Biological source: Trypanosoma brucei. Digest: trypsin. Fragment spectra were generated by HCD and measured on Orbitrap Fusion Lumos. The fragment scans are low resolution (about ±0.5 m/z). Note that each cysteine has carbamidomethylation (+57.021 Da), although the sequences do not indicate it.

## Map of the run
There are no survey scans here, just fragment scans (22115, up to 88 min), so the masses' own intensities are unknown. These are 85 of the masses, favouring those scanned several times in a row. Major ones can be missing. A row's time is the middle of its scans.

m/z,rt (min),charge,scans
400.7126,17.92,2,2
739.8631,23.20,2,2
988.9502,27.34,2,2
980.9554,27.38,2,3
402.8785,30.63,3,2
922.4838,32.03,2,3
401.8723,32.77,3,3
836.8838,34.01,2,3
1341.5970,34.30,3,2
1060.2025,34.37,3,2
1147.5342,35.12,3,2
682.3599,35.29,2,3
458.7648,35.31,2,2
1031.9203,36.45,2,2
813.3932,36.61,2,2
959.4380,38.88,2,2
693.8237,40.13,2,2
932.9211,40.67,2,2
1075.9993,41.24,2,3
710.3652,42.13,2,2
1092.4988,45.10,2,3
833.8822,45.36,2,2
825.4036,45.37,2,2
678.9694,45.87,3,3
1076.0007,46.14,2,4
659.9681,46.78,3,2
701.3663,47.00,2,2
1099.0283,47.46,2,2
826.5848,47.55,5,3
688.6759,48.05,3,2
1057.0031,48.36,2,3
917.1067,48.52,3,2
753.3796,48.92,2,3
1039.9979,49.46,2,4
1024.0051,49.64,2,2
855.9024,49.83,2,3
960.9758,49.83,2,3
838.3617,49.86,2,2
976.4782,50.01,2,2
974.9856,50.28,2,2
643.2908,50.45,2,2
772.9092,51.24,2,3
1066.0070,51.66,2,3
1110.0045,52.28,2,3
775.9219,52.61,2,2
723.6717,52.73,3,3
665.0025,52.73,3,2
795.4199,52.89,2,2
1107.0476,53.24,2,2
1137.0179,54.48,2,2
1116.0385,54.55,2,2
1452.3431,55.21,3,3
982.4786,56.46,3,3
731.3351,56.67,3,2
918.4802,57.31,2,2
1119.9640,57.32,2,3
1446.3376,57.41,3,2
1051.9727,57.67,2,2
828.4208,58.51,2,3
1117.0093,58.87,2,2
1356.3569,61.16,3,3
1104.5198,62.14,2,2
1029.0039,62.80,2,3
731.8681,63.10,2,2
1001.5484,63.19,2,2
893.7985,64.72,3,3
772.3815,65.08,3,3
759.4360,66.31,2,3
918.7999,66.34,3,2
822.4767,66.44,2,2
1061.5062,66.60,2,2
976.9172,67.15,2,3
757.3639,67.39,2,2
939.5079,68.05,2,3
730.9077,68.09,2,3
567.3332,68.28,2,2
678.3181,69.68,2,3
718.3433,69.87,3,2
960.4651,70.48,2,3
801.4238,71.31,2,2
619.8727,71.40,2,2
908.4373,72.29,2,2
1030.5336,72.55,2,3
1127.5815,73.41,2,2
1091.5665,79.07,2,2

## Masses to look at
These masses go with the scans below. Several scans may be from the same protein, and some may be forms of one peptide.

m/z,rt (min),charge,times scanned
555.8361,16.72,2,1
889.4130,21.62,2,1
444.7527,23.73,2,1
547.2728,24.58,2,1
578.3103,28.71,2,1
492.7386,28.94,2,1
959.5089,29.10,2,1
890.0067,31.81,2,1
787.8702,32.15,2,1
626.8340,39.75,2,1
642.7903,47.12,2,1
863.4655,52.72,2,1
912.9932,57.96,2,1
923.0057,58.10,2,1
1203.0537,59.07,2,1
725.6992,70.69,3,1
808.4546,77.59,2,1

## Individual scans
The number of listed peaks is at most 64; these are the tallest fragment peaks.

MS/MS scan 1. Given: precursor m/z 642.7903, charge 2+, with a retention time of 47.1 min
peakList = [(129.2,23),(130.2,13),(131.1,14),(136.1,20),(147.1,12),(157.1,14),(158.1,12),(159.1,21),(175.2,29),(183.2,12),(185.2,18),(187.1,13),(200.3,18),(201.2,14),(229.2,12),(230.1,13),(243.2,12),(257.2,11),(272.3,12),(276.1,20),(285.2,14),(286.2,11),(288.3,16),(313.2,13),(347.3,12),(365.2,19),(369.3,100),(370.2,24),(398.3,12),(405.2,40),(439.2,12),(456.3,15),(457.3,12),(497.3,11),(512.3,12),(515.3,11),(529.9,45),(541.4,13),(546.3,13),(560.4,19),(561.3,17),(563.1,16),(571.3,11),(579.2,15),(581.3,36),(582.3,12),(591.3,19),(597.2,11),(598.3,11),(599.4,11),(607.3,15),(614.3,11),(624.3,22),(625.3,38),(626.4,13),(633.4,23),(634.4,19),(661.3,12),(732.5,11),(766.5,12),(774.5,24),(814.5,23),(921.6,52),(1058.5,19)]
Possible identities:
1) CDEWIPDPPR 99%
From: Elongation factor TU, putative (Tb10.389.0070, Q388R1)
Matched peaks:
- y3, 369.3
- b3, 405.2
- y5, 581.3
- y1, 175.2
- y3+i, 370.2
- imm. W, 159.1
- b2, 276.1
- b4, 591.3
- y1-18, 157.1
- y2, 272.3
- y5+i, 582.3

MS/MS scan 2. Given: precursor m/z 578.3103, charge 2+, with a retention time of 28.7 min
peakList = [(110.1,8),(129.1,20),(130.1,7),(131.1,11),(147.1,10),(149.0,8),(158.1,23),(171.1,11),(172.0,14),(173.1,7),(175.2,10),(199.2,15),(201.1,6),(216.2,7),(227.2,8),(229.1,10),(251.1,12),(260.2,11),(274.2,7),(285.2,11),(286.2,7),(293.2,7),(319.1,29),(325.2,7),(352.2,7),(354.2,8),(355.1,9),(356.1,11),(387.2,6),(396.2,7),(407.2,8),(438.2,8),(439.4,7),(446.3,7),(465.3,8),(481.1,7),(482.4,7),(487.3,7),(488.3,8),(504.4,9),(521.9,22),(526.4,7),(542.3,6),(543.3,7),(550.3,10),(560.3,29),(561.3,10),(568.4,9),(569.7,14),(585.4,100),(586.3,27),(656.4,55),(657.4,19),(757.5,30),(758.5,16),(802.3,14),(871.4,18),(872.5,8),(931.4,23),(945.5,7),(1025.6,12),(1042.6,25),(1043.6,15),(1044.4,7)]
Possible identities:
1) IGNNTAPARLE 99%
From: 73 kDa paraflagellar rod protein (Tb03.26J7.510, Q580L2)
Matched peaks:
- y5, 585.4
- y6, 656.4
- y7, 757.5
- y5+i, 586.3
- y10, 1042.6
- y10(2+), 521.9
- y6+i, 657.4
- y8, 871.4
- y7+i, 758.5
- y10+i, 1043.6
- y10-17, 1025.6
- b3, 285.2
- y1-17, 131.1
- b2, 171.1
- y8+i, 872.5
- y4, 488.3
- b5-18, 482.4
- a6, 543.3
- y5(2+), 293.2

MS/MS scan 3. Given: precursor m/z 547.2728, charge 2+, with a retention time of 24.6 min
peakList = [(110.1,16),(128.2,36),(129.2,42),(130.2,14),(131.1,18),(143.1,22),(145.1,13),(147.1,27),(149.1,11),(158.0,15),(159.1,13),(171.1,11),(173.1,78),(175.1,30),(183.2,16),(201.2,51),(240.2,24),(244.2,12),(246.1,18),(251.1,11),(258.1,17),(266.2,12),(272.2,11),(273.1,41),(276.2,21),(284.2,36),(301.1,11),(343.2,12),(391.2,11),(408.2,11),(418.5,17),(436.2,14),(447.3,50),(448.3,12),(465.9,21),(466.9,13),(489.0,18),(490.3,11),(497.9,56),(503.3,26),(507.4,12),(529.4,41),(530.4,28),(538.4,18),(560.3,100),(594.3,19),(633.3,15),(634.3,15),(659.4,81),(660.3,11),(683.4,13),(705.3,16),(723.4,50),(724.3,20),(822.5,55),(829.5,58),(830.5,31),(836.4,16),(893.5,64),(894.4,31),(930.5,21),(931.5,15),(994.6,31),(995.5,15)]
Possible identities:
1) VTGIEM(ox)YHK 99%
From: Elongation factor TU, putative (Tb10.389.0070, Q388R1)
Matched peaks:
- a2, 173.1
- y7, 893.5
- y8(2+), 497.9
- b2, 201.2
- y5, 723.4
- y3, 447.3
- y1-18, 129.2
- y2, 284.2
- y8, 994.6
- y7+i, 894.4
- y1, 147.1
- b3-18, 240.2
- y5+i, 724.3
- y4, 594.3
- precursor-18(2+), 538.4
- b3, 258.1
- y5-18, 705.3
- y6, 836.4
- b2-18, 183.2
- imm. H, 110.1
- y8+i, 995.5
- y2-18, 266.2
- y3+i, 448.3
- a4, 343.2

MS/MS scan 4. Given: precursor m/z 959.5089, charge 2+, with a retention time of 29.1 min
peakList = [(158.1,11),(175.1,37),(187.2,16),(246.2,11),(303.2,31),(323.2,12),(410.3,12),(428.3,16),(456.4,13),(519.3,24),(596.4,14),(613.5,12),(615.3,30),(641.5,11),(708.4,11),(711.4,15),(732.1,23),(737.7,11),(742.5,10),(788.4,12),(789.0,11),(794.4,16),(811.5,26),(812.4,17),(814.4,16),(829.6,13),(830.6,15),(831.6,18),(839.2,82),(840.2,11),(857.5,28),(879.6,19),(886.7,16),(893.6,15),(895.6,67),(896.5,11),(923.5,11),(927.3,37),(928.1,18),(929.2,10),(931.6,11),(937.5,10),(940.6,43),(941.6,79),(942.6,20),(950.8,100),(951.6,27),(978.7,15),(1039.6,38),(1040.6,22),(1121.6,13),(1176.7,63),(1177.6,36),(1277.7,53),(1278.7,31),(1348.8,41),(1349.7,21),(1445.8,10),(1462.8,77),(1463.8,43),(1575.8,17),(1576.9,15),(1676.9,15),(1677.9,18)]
Possible identities:
1) KITINATHVEYESEKR 99%
From: Elongation factor TU, putative (Tb10.389.0070, Q388R1)
Matched peaks:
- precursor-18(2+), 950.8
- y14(2+), 839.2
- y12, 1462.8
- y15(2+), 895.6
- y9, 1176.7
- y10, 1277.7
- y12+i, 1463.8
- y7, 940.6
- y11, 1348.8
- y8, 1039.6
- y1, 175.1
- y9+i, 1177.6
- y2, 303.2
- y10+i, 1278.7
- y6, 811.5
- y4, 519.3
- y12(2+), 732.1
- y8+i, 1040.6
- y11+i, 1349.7
- b8, 879.6
- y14+i, 1677.9
- y13, 1575.8
- y6+i, 812.4
- y6-17, 794.4
- a4, 428.3
- y15-18(2+), 886.7
- y14, 1676.9
- b9, 978.7
- y13+i, 1576.9
- b4, 456.4
- a6, 613.5
- y13(2+), 788.4
- b6, 641.5
- y7-17, 923.5
- y1-17, 158.1
- b7, 742.5
- y12-17, 1445.8

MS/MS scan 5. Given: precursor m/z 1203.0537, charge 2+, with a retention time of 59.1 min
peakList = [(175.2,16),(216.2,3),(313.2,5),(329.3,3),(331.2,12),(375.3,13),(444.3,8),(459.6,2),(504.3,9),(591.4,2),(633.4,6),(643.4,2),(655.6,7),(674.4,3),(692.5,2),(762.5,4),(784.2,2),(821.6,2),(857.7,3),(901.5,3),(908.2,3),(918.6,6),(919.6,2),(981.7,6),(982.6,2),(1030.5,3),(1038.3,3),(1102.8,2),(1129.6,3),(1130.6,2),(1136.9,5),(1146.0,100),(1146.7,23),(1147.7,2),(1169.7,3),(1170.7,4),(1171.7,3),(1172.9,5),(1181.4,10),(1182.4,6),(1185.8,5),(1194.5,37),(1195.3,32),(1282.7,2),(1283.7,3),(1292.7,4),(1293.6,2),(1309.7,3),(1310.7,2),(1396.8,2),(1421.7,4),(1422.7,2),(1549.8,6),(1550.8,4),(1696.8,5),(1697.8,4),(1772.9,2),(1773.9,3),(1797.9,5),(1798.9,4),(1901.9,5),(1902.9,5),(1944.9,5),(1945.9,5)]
Possible identities:
1) DSQIFTFQEYVEREEEAER 99%
From: Electon transport protein SCO1/SCO2, putative (Tb09.160.1140, Q38FS2)
Matched peaks:
- y18(2+), 1146.0
- precursor-18(2+), 1194.5
- y1 or a2, 175.2
- y3, 375.3
- b3, 331.2
- y4, 504.3
- b4, 444.3
- y10(2+), 655.6
- y5, 633.4
- y7, 918.6
- y12-17, 1549.8
- y15(2+), 981.7
- b15+i, 1902.9
- y14-17, 1797.9
- b15, 1901.9
- y15-17+i, 1945.9
- b3-18, 313.2
- y15-17, 1944.9
- y13-17, 1696.8
- y11-17, 1421.7
- y12-17+i, 1550.8
- y6, 762.5
- y14-17+i, 1798.9
- y10-17, 1292.7
- y13-17+i, 1697.8
- y13(2+), 857.7
- y14(2+), 908.2
- y8-17, 1030.5
- y9-17, 1129.6
- y10, 1309.7
- y16(2+), 1038.3
- b6-18, 674.4
- y7-17, 901.5
- b14+i, 1773.9
- y11-17+i, 1422.7
- b6, 692.5
- y10-17+i, 1293.6
- b5, 591.4
- b14, 1772.9
- y9-17+i, 1130.6
- y10+i, 1310.7
- b7-18, 821.6
- y7+i, 919.6

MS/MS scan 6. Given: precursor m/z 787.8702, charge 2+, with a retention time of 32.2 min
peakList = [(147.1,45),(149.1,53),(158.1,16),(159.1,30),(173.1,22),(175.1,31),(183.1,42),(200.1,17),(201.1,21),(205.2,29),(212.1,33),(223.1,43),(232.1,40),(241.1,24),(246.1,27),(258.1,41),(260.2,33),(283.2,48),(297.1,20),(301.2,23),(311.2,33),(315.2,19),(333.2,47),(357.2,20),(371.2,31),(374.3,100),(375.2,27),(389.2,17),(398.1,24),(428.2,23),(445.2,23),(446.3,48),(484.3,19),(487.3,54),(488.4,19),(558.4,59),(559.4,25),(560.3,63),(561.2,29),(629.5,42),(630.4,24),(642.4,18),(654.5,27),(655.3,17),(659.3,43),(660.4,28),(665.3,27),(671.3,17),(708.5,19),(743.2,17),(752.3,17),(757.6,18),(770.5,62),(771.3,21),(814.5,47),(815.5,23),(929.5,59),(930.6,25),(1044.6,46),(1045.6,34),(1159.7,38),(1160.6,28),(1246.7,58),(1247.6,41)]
Possible identities:
1) EAGASDDN(deam)GQAAINIK 95%
From: Electon transport protein SCO1/SCO2, putative (Tb09.160.1140, Q38FS2)
Matched peaks:
- y3, 374.3
- y5, 558.4
- y9, 929.5
- y12, 1246.7
- y4, 487.3
- y8, 814.5
- y10, 1044.6
- y1, 147.1
- y13(2+), 659.3
- y6, 629.5
- b2-18, 183.1
- b3, 258.1
- y12+i, 1247.6
- y11, 1159.7
- y10+i, 1045.6
- y2, 260.2
- b4-18, 311.2
- y11+i, 1160.6
- y3+i, 375.2
- y5+i, 559.4
- y9+i, 930.6
- b5-18, 398.1
- b3-17, 241.1
- y8+i, 815.5
- a4, 301.2
- a2, 173.1
- b2, 201.1
- y3-17, 357.2
- y4+i, 488.4
- y7, 757.6
- b8-18, 743.2

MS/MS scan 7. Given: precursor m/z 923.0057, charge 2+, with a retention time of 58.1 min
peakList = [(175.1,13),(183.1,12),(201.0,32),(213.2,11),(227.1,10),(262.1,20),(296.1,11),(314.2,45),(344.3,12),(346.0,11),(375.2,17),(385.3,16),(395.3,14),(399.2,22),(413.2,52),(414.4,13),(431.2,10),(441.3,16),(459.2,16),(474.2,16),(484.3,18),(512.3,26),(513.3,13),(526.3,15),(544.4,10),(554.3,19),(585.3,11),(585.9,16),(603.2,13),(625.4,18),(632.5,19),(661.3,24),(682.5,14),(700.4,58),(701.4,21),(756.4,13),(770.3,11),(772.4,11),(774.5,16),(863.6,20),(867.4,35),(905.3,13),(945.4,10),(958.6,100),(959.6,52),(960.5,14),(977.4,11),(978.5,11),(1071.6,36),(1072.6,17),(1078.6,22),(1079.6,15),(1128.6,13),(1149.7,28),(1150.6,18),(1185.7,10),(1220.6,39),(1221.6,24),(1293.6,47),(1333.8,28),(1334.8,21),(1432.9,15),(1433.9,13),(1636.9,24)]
Possible identities:
1) EAIVVIAATNYPEVIDK 99%
From: Metalloprotease, putative (Tb11.01.6360, Q381W2)
Matched peaks:
- y6, 700.4
- b4, 413.2
- b3, 314.2
- y11, 1220.6
- b2, 201.0
- y12, 1333.8
- y10, 1149.7
- b5, 512.3
- y11+i, 1221.6
- y9, 1078.6
- y6+i, 701.4
- y12+i, 1334.8
- y2, 262.1
- y7, 863.6
- b6, 625.4
- a5, 484.3
- y10+i, 1150.6
- y3, 375.2
- y4, 474.2
- a4, 385.3
- y9+i, 1079.6
- y13, 1432.9
- b4-18, 395.3
- y13+i, 1433.9
- b11-17, 1128.6
- y5, 603.2
- b4+i, 414.4
- b2-18, 183.1
- y8, 977.4
- b3-18, 296.1
- y5-18, 585.3

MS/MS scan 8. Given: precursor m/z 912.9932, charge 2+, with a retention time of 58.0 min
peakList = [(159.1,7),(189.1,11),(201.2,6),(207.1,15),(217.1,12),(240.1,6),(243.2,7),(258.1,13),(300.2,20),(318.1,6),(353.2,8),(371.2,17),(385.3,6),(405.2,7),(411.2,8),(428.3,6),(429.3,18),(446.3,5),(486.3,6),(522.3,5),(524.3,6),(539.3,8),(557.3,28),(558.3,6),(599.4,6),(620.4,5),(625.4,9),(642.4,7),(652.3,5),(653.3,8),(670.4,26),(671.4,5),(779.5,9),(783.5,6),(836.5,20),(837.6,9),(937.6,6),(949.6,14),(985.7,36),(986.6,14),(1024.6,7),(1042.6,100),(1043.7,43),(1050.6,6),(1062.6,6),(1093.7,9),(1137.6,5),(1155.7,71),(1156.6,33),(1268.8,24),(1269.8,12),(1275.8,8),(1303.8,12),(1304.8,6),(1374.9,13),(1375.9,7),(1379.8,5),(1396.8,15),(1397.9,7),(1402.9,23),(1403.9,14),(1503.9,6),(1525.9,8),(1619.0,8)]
Possible identities:
1) ADIEQILGPRPIVTDTS 99%
From: Metalloprotease, putative (Tb11.01.6360, Q381W2)
Matched peaks:
- y10, 1042.6
- y11, 1155.7
- y10+i, 1043.7
- y9, 985.7
- y11+i, 1156.6
- b5, 557.3
- b6, 670.4
- y12, 1268.8
- b13, 1402.9
- b3, 300.2
- b4, 429.3
- y2, 207.1
- y13, 1396.8
- y9+i, 986.6
- b13+i, 1403.9
- a13, 1374.9
- y12+i, 1269.8
- b12, 1303.8
- y2-18, 189.1
- b10, 1093.7
- y14, 1525.9
- b15, 1619.0
- a12, 1275.8
- b6-17, 653.3
- b4-18, 411.2
- b5-18, 539.3
- y4-18, 405.2
- y10-18, 1024.6
- a6, 642.4
- y13+i, 1397.9
- a2, 159.1
- b14, 1503.9
- b9, 937.6
- b5+i, 558.3
- b12+i, 1304.8
- b7, 783.5
- b6+i, 671.4
- y13-17, 1379.8
- b6-18, 652.3
- y11-18, 1137.6
- y5, 522.3

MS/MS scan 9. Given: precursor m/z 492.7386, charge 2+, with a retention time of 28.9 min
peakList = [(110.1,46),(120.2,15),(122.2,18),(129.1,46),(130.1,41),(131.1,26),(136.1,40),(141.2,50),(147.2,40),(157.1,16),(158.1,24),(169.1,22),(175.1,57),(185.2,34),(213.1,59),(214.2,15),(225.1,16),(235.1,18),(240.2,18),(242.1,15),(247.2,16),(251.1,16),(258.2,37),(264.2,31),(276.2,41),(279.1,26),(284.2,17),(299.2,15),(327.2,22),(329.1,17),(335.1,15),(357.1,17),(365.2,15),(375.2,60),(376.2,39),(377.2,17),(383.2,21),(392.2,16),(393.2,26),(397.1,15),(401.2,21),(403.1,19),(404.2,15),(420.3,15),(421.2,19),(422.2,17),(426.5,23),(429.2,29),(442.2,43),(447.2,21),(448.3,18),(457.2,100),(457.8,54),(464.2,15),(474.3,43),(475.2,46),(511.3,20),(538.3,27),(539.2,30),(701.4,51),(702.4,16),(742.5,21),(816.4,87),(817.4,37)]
Possible identities:
1) APDYYVEK 99%
From: superoxide dismutase (Tb11.01.7480, Q381K4)
Matched peaks:
- y7(2+), 457.2
- y6, 816.4
- y3, 375.2
- y5, 701.4
- a2, 141.2
- y1-18, 129.1
- y2, 276.2
- imm. Y, 136.1
- y1, 147.2
- y6+i, 817.4
- b4-18, 429.2
- y4, 538.3
- b2, 169.1
- b4, 447.2
- b3, 284.2
- y5+i, 702.4

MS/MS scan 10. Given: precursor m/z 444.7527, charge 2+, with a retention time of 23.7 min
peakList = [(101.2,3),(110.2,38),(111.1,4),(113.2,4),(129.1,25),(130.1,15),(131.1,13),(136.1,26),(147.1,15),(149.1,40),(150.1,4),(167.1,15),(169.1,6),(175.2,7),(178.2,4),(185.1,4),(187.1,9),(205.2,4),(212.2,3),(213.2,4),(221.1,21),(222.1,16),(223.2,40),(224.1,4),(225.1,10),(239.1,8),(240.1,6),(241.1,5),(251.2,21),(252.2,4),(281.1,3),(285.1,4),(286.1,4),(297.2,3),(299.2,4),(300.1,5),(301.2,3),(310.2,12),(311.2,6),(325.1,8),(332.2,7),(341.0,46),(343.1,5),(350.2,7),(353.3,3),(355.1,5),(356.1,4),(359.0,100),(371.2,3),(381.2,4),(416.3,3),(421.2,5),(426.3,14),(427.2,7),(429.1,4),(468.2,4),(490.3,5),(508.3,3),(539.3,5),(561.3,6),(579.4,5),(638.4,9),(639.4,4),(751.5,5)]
Possible identities:
1) HLVASAYK 99%
From: Metalloprotease, putative (Tb11.01.6360, Q381W2)
Matched peaks:
- a2, 223.2
- imm. Y, 136.1
- y1-18, 129.1
- b2, 251.2
- y1, 147.1
- y2, 310.2
- y6, 638.4
- b3, 350.2
- b3-18, 332.2
- b6-18, 561.3
- y7, 751.5
- b4, 421.2
- b5-18, 490.3
- b6, 579.4
- y5, 539.3
- y4, 468.2
- y3, 381.2
- y6+i, 639.4
- b5, 508.3

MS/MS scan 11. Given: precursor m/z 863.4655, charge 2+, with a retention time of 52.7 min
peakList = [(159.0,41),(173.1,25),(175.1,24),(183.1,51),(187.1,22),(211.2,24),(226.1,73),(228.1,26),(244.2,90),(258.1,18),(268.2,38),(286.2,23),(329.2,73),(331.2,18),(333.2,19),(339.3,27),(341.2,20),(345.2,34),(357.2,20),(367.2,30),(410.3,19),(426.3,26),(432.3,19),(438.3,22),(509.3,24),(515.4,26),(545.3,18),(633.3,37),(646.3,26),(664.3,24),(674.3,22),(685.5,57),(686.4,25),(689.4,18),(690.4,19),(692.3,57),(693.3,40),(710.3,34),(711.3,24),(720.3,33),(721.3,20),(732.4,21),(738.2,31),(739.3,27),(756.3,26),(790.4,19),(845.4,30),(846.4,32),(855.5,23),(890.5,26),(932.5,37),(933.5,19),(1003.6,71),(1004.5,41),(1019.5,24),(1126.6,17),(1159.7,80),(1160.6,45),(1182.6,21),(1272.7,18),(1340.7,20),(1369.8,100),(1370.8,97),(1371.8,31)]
Possible identities:
1) VSGLPIGVAAACDAVTPK 99%
From: Uncharacterized protein (Tb03.1J15.570, Q57XW6)
Matched peaks:
- y14, 1369.8
- y14+i, 1370.8
- y2 or b3, 244.2
- y12, 1159.7
- a4, 329.2
- b3-18 or y2-18, 226.1
- y10, 1003.6
- y14(2+), 685.5
- y12+i, 1160.6
- a2, 159.0
- y10+i, 1004.5
- y9, 932.5
- y3, 345.2
- b4-18, 339.3
- a5 or y4-18, 426.3
- y5, 515.4
- b2, 187.1
- b4, 357.2
- y9+i, 933.5
- y7, 790.4
- y13, 1272.7

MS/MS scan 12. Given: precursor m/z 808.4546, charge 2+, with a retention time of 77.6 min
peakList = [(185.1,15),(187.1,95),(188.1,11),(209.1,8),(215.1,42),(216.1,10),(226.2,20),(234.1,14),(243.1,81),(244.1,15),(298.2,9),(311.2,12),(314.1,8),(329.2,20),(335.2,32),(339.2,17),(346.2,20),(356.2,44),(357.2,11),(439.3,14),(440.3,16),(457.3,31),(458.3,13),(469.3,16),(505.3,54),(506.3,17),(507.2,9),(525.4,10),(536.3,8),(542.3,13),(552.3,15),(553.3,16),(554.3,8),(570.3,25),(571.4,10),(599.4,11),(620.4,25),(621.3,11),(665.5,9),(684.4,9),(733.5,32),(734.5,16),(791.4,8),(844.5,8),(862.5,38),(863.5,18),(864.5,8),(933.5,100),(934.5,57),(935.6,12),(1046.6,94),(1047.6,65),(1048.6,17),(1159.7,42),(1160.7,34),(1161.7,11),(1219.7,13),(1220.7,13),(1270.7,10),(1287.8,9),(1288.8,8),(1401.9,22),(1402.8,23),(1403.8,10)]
Possible identities:
1) TINQLLAELDGLTSK 99%
From: Metalloprotease, putative (Tb11.01.6360, Q381W2)
Matched peaks:
- y9, 933.5
- a2, 187.1
- y10, 1046.6
- y10+i, 1047.6
- y9+i, 934.5
- y5, 505.3
- b2, 215.1
- y11, 1159.7
- y8, 862.5
- y11+i, 1160.7
- y3, 335.2
- y7, 733.5
- b4, 457.3
- y6, 620.4
- b5, 570.3
- y13+i, 1402.8
- y13, 1401.9
- b3, 329.2
- y8+i, 863.5
- y5+i, 506.3
- b5-17, 553.3
- b4-17, 440.3
- y7+i, 734.5
- b5-18, 552.3
- b4-18, 439.3
- y2, 234.1
- a5, 542.3
- b4+i, 458.3
- b3-18, 311.2
- y6+i, 621.3
- y12-17, 1270.7
- b5+i, 571.4
- y12, 1287.8
- b6-18, 665.5
- y12+i, 1288.8

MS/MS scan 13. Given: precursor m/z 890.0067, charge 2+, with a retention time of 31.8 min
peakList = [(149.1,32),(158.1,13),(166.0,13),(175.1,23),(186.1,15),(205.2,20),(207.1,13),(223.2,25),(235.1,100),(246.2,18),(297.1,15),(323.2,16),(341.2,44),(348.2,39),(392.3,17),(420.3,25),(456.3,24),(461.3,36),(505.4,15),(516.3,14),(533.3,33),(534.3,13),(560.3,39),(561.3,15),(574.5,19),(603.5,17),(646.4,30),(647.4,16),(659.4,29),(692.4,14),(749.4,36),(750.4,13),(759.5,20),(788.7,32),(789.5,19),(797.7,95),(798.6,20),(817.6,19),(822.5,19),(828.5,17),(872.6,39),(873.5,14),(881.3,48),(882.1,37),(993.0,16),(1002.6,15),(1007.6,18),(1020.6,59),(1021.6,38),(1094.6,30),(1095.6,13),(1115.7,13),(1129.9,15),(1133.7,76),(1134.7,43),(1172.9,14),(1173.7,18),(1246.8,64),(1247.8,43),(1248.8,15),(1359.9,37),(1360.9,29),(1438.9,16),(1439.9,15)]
Possible identities:
1) GKPHLIIGTIGHVDHGK 99%
From: Elongation factor TU, putative (Tb10.389.0070, Q388R1)
Matched peaks:
- y15(2+), 797.7
- y11, 1133.7
- y12, 1246.8
- y10, 1020.6
- precursor-18(2+), 881.3
- y3, 341.2
- y12+i, 1247.8
- y11+i, 1134.7
- y10+i, 1021.6
- y13, 1359.9
- y7, 749.4
- b5, 533.3
- b15(2+) or y15-18(2+), 788.7
- b6, 646.4
- y13+i, 1360.9
- b4, 420.3
- y4, 456.3
- b7, 759.5
- a4, 392.3
- b6+i, 647.4
- y3-18, 323.2
- b14, 1438.9
- b2, 186.1
- a5, 505.4
- b14+i, 1439.9
- y10-18, 1002.6
- y6, 692.4
- b5-17, 516.3
- a2, 158.1
- b5+i, 534.3
- y11-18, 1115.7
- y7+i, 750.4

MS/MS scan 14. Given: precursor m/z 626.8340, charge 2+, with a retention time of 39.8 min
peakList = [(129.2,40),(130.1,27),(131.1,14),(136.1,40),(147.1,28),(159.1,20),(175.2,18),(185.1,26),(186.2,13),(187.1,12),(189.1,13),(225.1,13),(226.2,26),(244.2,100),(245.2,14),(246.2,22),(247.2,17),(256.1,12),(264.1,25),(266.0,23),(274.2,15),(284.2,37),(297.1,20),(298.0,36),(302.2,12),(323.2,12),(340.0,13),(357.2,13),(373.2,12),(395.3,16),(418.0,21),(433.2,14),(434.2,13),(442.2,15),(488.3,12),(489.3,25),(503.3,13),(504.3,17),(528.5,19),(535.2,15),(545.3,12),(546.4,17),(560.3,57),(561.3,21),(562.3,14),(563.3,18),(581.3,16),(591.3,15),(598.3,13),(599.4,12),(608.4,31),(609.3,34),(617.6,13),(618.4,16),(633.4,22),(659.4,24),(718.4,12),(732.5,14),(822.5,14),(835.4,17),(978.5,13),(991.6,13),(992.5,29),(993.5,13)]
Possible identities:
1) QYVDFIKDPK 90%
From: Metalloprotease, putative (Tb11.01.6360, Q381W2)
Matched peaks:
- y2, 244.2
- imm. Y, 136.1
- y1-18, 129.2
- b8-17, 992.5
- y1, 147.1
- y2-18, 226.2
- a2, 264.1
- b4-17, 489.3
- b2-18, 274.2
- b8-18, 991.6
- b8-17+i, 993.5
- b3-18, 373.2
- b4-18, 488.3

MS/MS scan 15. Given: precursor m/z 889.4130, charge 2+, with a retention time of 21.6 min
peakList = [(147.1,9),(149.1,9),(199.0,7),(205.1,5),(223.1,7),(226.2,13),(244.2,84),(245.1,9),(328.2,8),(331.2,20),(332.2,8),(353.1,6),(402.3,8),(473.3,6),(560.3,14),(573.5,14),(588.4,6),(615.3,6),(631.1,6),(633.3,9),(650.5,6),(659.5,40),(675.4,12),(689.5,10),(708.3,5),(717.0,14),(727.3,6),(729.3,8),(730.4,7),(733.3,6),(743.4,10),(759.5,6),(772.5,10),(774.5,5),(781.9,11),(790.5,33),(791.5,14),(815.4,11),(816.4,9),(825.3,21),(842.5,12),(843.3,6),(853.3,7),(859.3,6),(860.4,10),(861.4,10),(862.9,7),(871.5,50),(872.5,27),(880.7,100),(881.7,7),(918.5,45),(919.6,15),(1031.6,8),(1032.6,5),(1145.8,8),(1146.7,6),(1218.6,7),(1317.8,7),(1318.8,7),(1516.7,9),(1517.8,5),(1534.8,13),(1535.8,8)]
Possible identities:
1) ESEDGDNIKTESAASPK 99%
From: Metalloprotease, putative (Tb11.01.6360, Q381W2)
Matched peaks:
- precursor-18(2+), 880.7
- y2, 244.2
- y9, 918.5
- y13(2+), 659.5
- y8, 790.5
- y16(2+), 825.3
- y3, 331.2
- y9+i, 919.6
- y11(2+), 573.5
- y14(2+), 717.0
- y8+i, 791.5
- y6, 560.3
- b15, 1534.8
- y2-18, 226.2
- b8-18, 842.5
- b8, 860.4
- y7, 689.5
- y8-18 or y15-18(2+), 772.5
- y1, 147.1
- b15-18, 1516.7
- b6, 633.3
- y10, 1031.6
- y4, 402.3
- b7-18, 729.3
- y11, 1145.8
- b3-18, 328.2
- b15+i, 1535.8
- b2-18, 199.0
- y13, 1317.8
- b11, 1218.6
- y5, 473.3
- b6-18, 615.3
- y12(2+), 631.1
- y13-18(2+), 650.5
- y11+i, 1146.7
- y10+i, 1032.6

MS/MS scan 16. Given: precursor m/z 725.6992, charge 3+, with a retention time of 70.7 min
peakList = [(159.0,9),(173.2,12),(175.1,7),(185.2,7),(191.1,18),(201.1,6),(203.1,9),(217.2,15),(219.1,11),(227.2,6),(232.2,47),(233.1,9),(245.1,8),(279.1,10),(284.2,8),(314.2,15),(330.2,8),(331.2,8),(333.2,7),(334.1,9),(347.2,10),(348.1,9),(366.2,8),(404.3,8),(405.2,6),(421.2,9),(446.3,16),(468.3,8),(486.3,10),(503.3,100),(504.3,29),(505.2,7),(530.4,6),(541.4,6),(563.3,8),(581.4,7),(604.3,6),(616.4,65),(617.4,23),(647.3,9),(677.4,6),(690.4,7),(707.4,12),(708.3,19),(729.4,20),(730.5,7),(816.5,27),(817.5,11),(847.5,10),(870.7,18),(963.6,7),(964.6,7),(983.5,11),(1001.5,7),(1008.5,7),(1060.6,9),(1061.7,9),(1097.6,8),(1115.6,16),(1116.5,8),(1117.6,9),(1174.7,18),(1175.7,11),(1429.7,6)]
Possible identities:
1) AFDSPEGPSIGGPFSLIGVDGR 99%
From: Electon transport protein SCO1/SCO2, putative (Tb09.160.1140, Q38FS2)
Matched peaks:
- y5, 503.3
- y6, 616.4
- y2, 232.2
- y5+i, 504.3
- y8, 816.5
- y6+i, 617.4
- y7, 729.4
- a2, 191.1
- y12, 1174.7
- b12, 1115.6
- y4, 446.3
- y8+i, 817.5
- y12+i, 1175.7
- b2, 219.1
- b10-18, 983.5
- y3, 347.2
- y5-17, 486.3
- y11, 1117.6
- b3, 334.1
- y10, 1060.6
- b4, 421.2
- b6, 647.3
- b12-18, 1097.6
- y3-17, 330.2
- b12+i, 1116.5
- y1, 175.1
- y9, 963.6
- y7+i, 730.5
- b10, 1001.5
- b2-18, 201.1

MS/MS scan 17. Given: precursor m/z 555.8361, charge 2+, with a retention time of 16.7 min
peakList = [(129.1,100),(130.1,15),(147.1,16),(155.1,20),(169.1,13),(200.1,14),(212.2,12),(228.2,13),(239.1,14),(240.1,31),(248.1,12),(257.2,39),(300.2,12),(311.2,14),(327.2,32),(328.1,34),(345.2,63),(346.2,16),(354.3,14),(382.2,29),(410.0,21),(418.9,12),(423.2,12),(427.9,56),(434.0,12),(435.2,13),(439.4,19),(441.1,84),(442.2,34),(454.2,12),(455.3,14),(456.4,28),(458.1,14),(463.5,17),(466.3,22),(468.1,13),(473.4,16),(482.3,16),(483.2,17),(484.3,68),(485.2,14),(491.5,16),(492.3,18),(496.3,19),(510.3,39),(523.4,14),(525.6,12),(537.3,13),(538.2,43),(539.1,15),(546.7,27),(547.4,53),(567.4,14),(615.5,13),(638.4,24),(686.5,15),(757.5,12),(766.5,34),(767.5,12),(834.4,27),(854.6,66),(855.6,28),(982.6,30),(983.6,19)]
Possible identities:
1) KGAPAAAAKPTK 99%
From: Large ribosomal subunit protein uL23 (RPL23A, P41165)
Matched peaks:
- y1-18, 129.1
- y9, 854.6
- y3, 345.2
- y9(2+), 427.9
- b3, 257.2
- b9, 766.5
- y11, 982.6
- y9+i, 855.6
- b8, 638.4
- b6, 496.3
- y11+i, 983.6
- y10(2+), 463.5
- y1, 147.1
- y4, 473.4
- y7, 686.5
- b3-18, 239.1
- y4-18, 455.3
- b7, 567.4
- b4, 354.3
- b2-17, 169.1
- y6, 615.5
- y8, 757.5
- b9+i, 767.5
- y2, 248.1

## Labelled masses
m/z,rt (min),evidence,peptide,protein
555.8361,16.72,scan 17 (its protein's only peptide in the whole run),KGAPAAAAKPTK,RPL23A (rests on one peptide)
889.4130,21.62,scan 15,ESEDGDNIKTESAASPK,"Metalloprotease, putative (Q381W2)"
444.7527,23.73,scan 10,HLVASAYK,"Metalloprotease, putative (Q381W2)"
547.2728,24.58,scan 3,VTGIEM(ox)YHK,"Elongation factor TU, putative (Q388R1)"
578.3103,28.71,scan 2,IGNNTAPARLE,Tb03.26J7.510
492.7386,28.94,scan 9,APDYYVEK,superoxide dismutase (Q381K4)
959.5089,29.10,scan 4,KITINATHVEYESEKR,"Elongation factor TU, putative (Q388R1)"
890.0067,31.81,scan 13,GKPHLIIGTIGHVDHGK,"Elongation factor TU, putative (Q388R1)"
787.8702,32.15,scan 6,EAGASDDN(deam)GQAAINIK,"Electon transport protein SCO1/SCO2, putative (Q38FS2)"
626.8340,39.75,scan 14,QYVDFIKDPK,"Metalloprotease, putative (Q381W2)"
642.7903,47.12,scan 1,CDEWIPDPPR,"Elongation factor TU, putative (Q388R1)"
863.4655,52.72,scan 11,VSGLPIGVAAACDAVTPK,Tb03.1J15.570
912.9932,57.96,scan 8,ADIEQILGPRPIVTDTS,"Metalloprotease, putative (Q381W2)"
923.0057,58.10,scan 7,EAIVVIAATNYPEVIDK,"Metalloprotease, putative (Q381W2)"
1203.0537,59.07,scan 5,DSQIFTFQEYVEREEEAER,"Electon transport protein SCO1/SCO2, putative (Q38FS2)"
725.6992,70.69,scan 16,AFDSPEGPSIGGPFSLIGVDGR,"Electon transport protein SCO1/SCO2, putative (Q38FS2)"
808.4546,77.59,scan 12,TINQLLAELDGLTSK,"Metalloprotease, putative (Q381W2)"

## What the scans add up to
- Scans 1, 3, 4 and 13: 4 peptides of Elongation factor TU, putative (Tb10.389.0070, Q388R1). These scans cover residues 21-37, 72-87, 209-218 and 272-280 of its 470 residues.
- Scans 5, 6 and 16: 3 peptides of Electon transport protein SCO1/SCO2, putative (Tb09.160.1140, Q38FS2). These scans cover residues 34-52, 105-126 and 287-302 of its 323 residues.
- Scans 7, 8, 10, 12, 14 and 15: 6 peptides of Metalloprotease, putative (Tb11.01.6360, Q381W2). These scans cover residues 187-196, 297-328, 380-396, 625-632 and 661-677 of its 677 residues.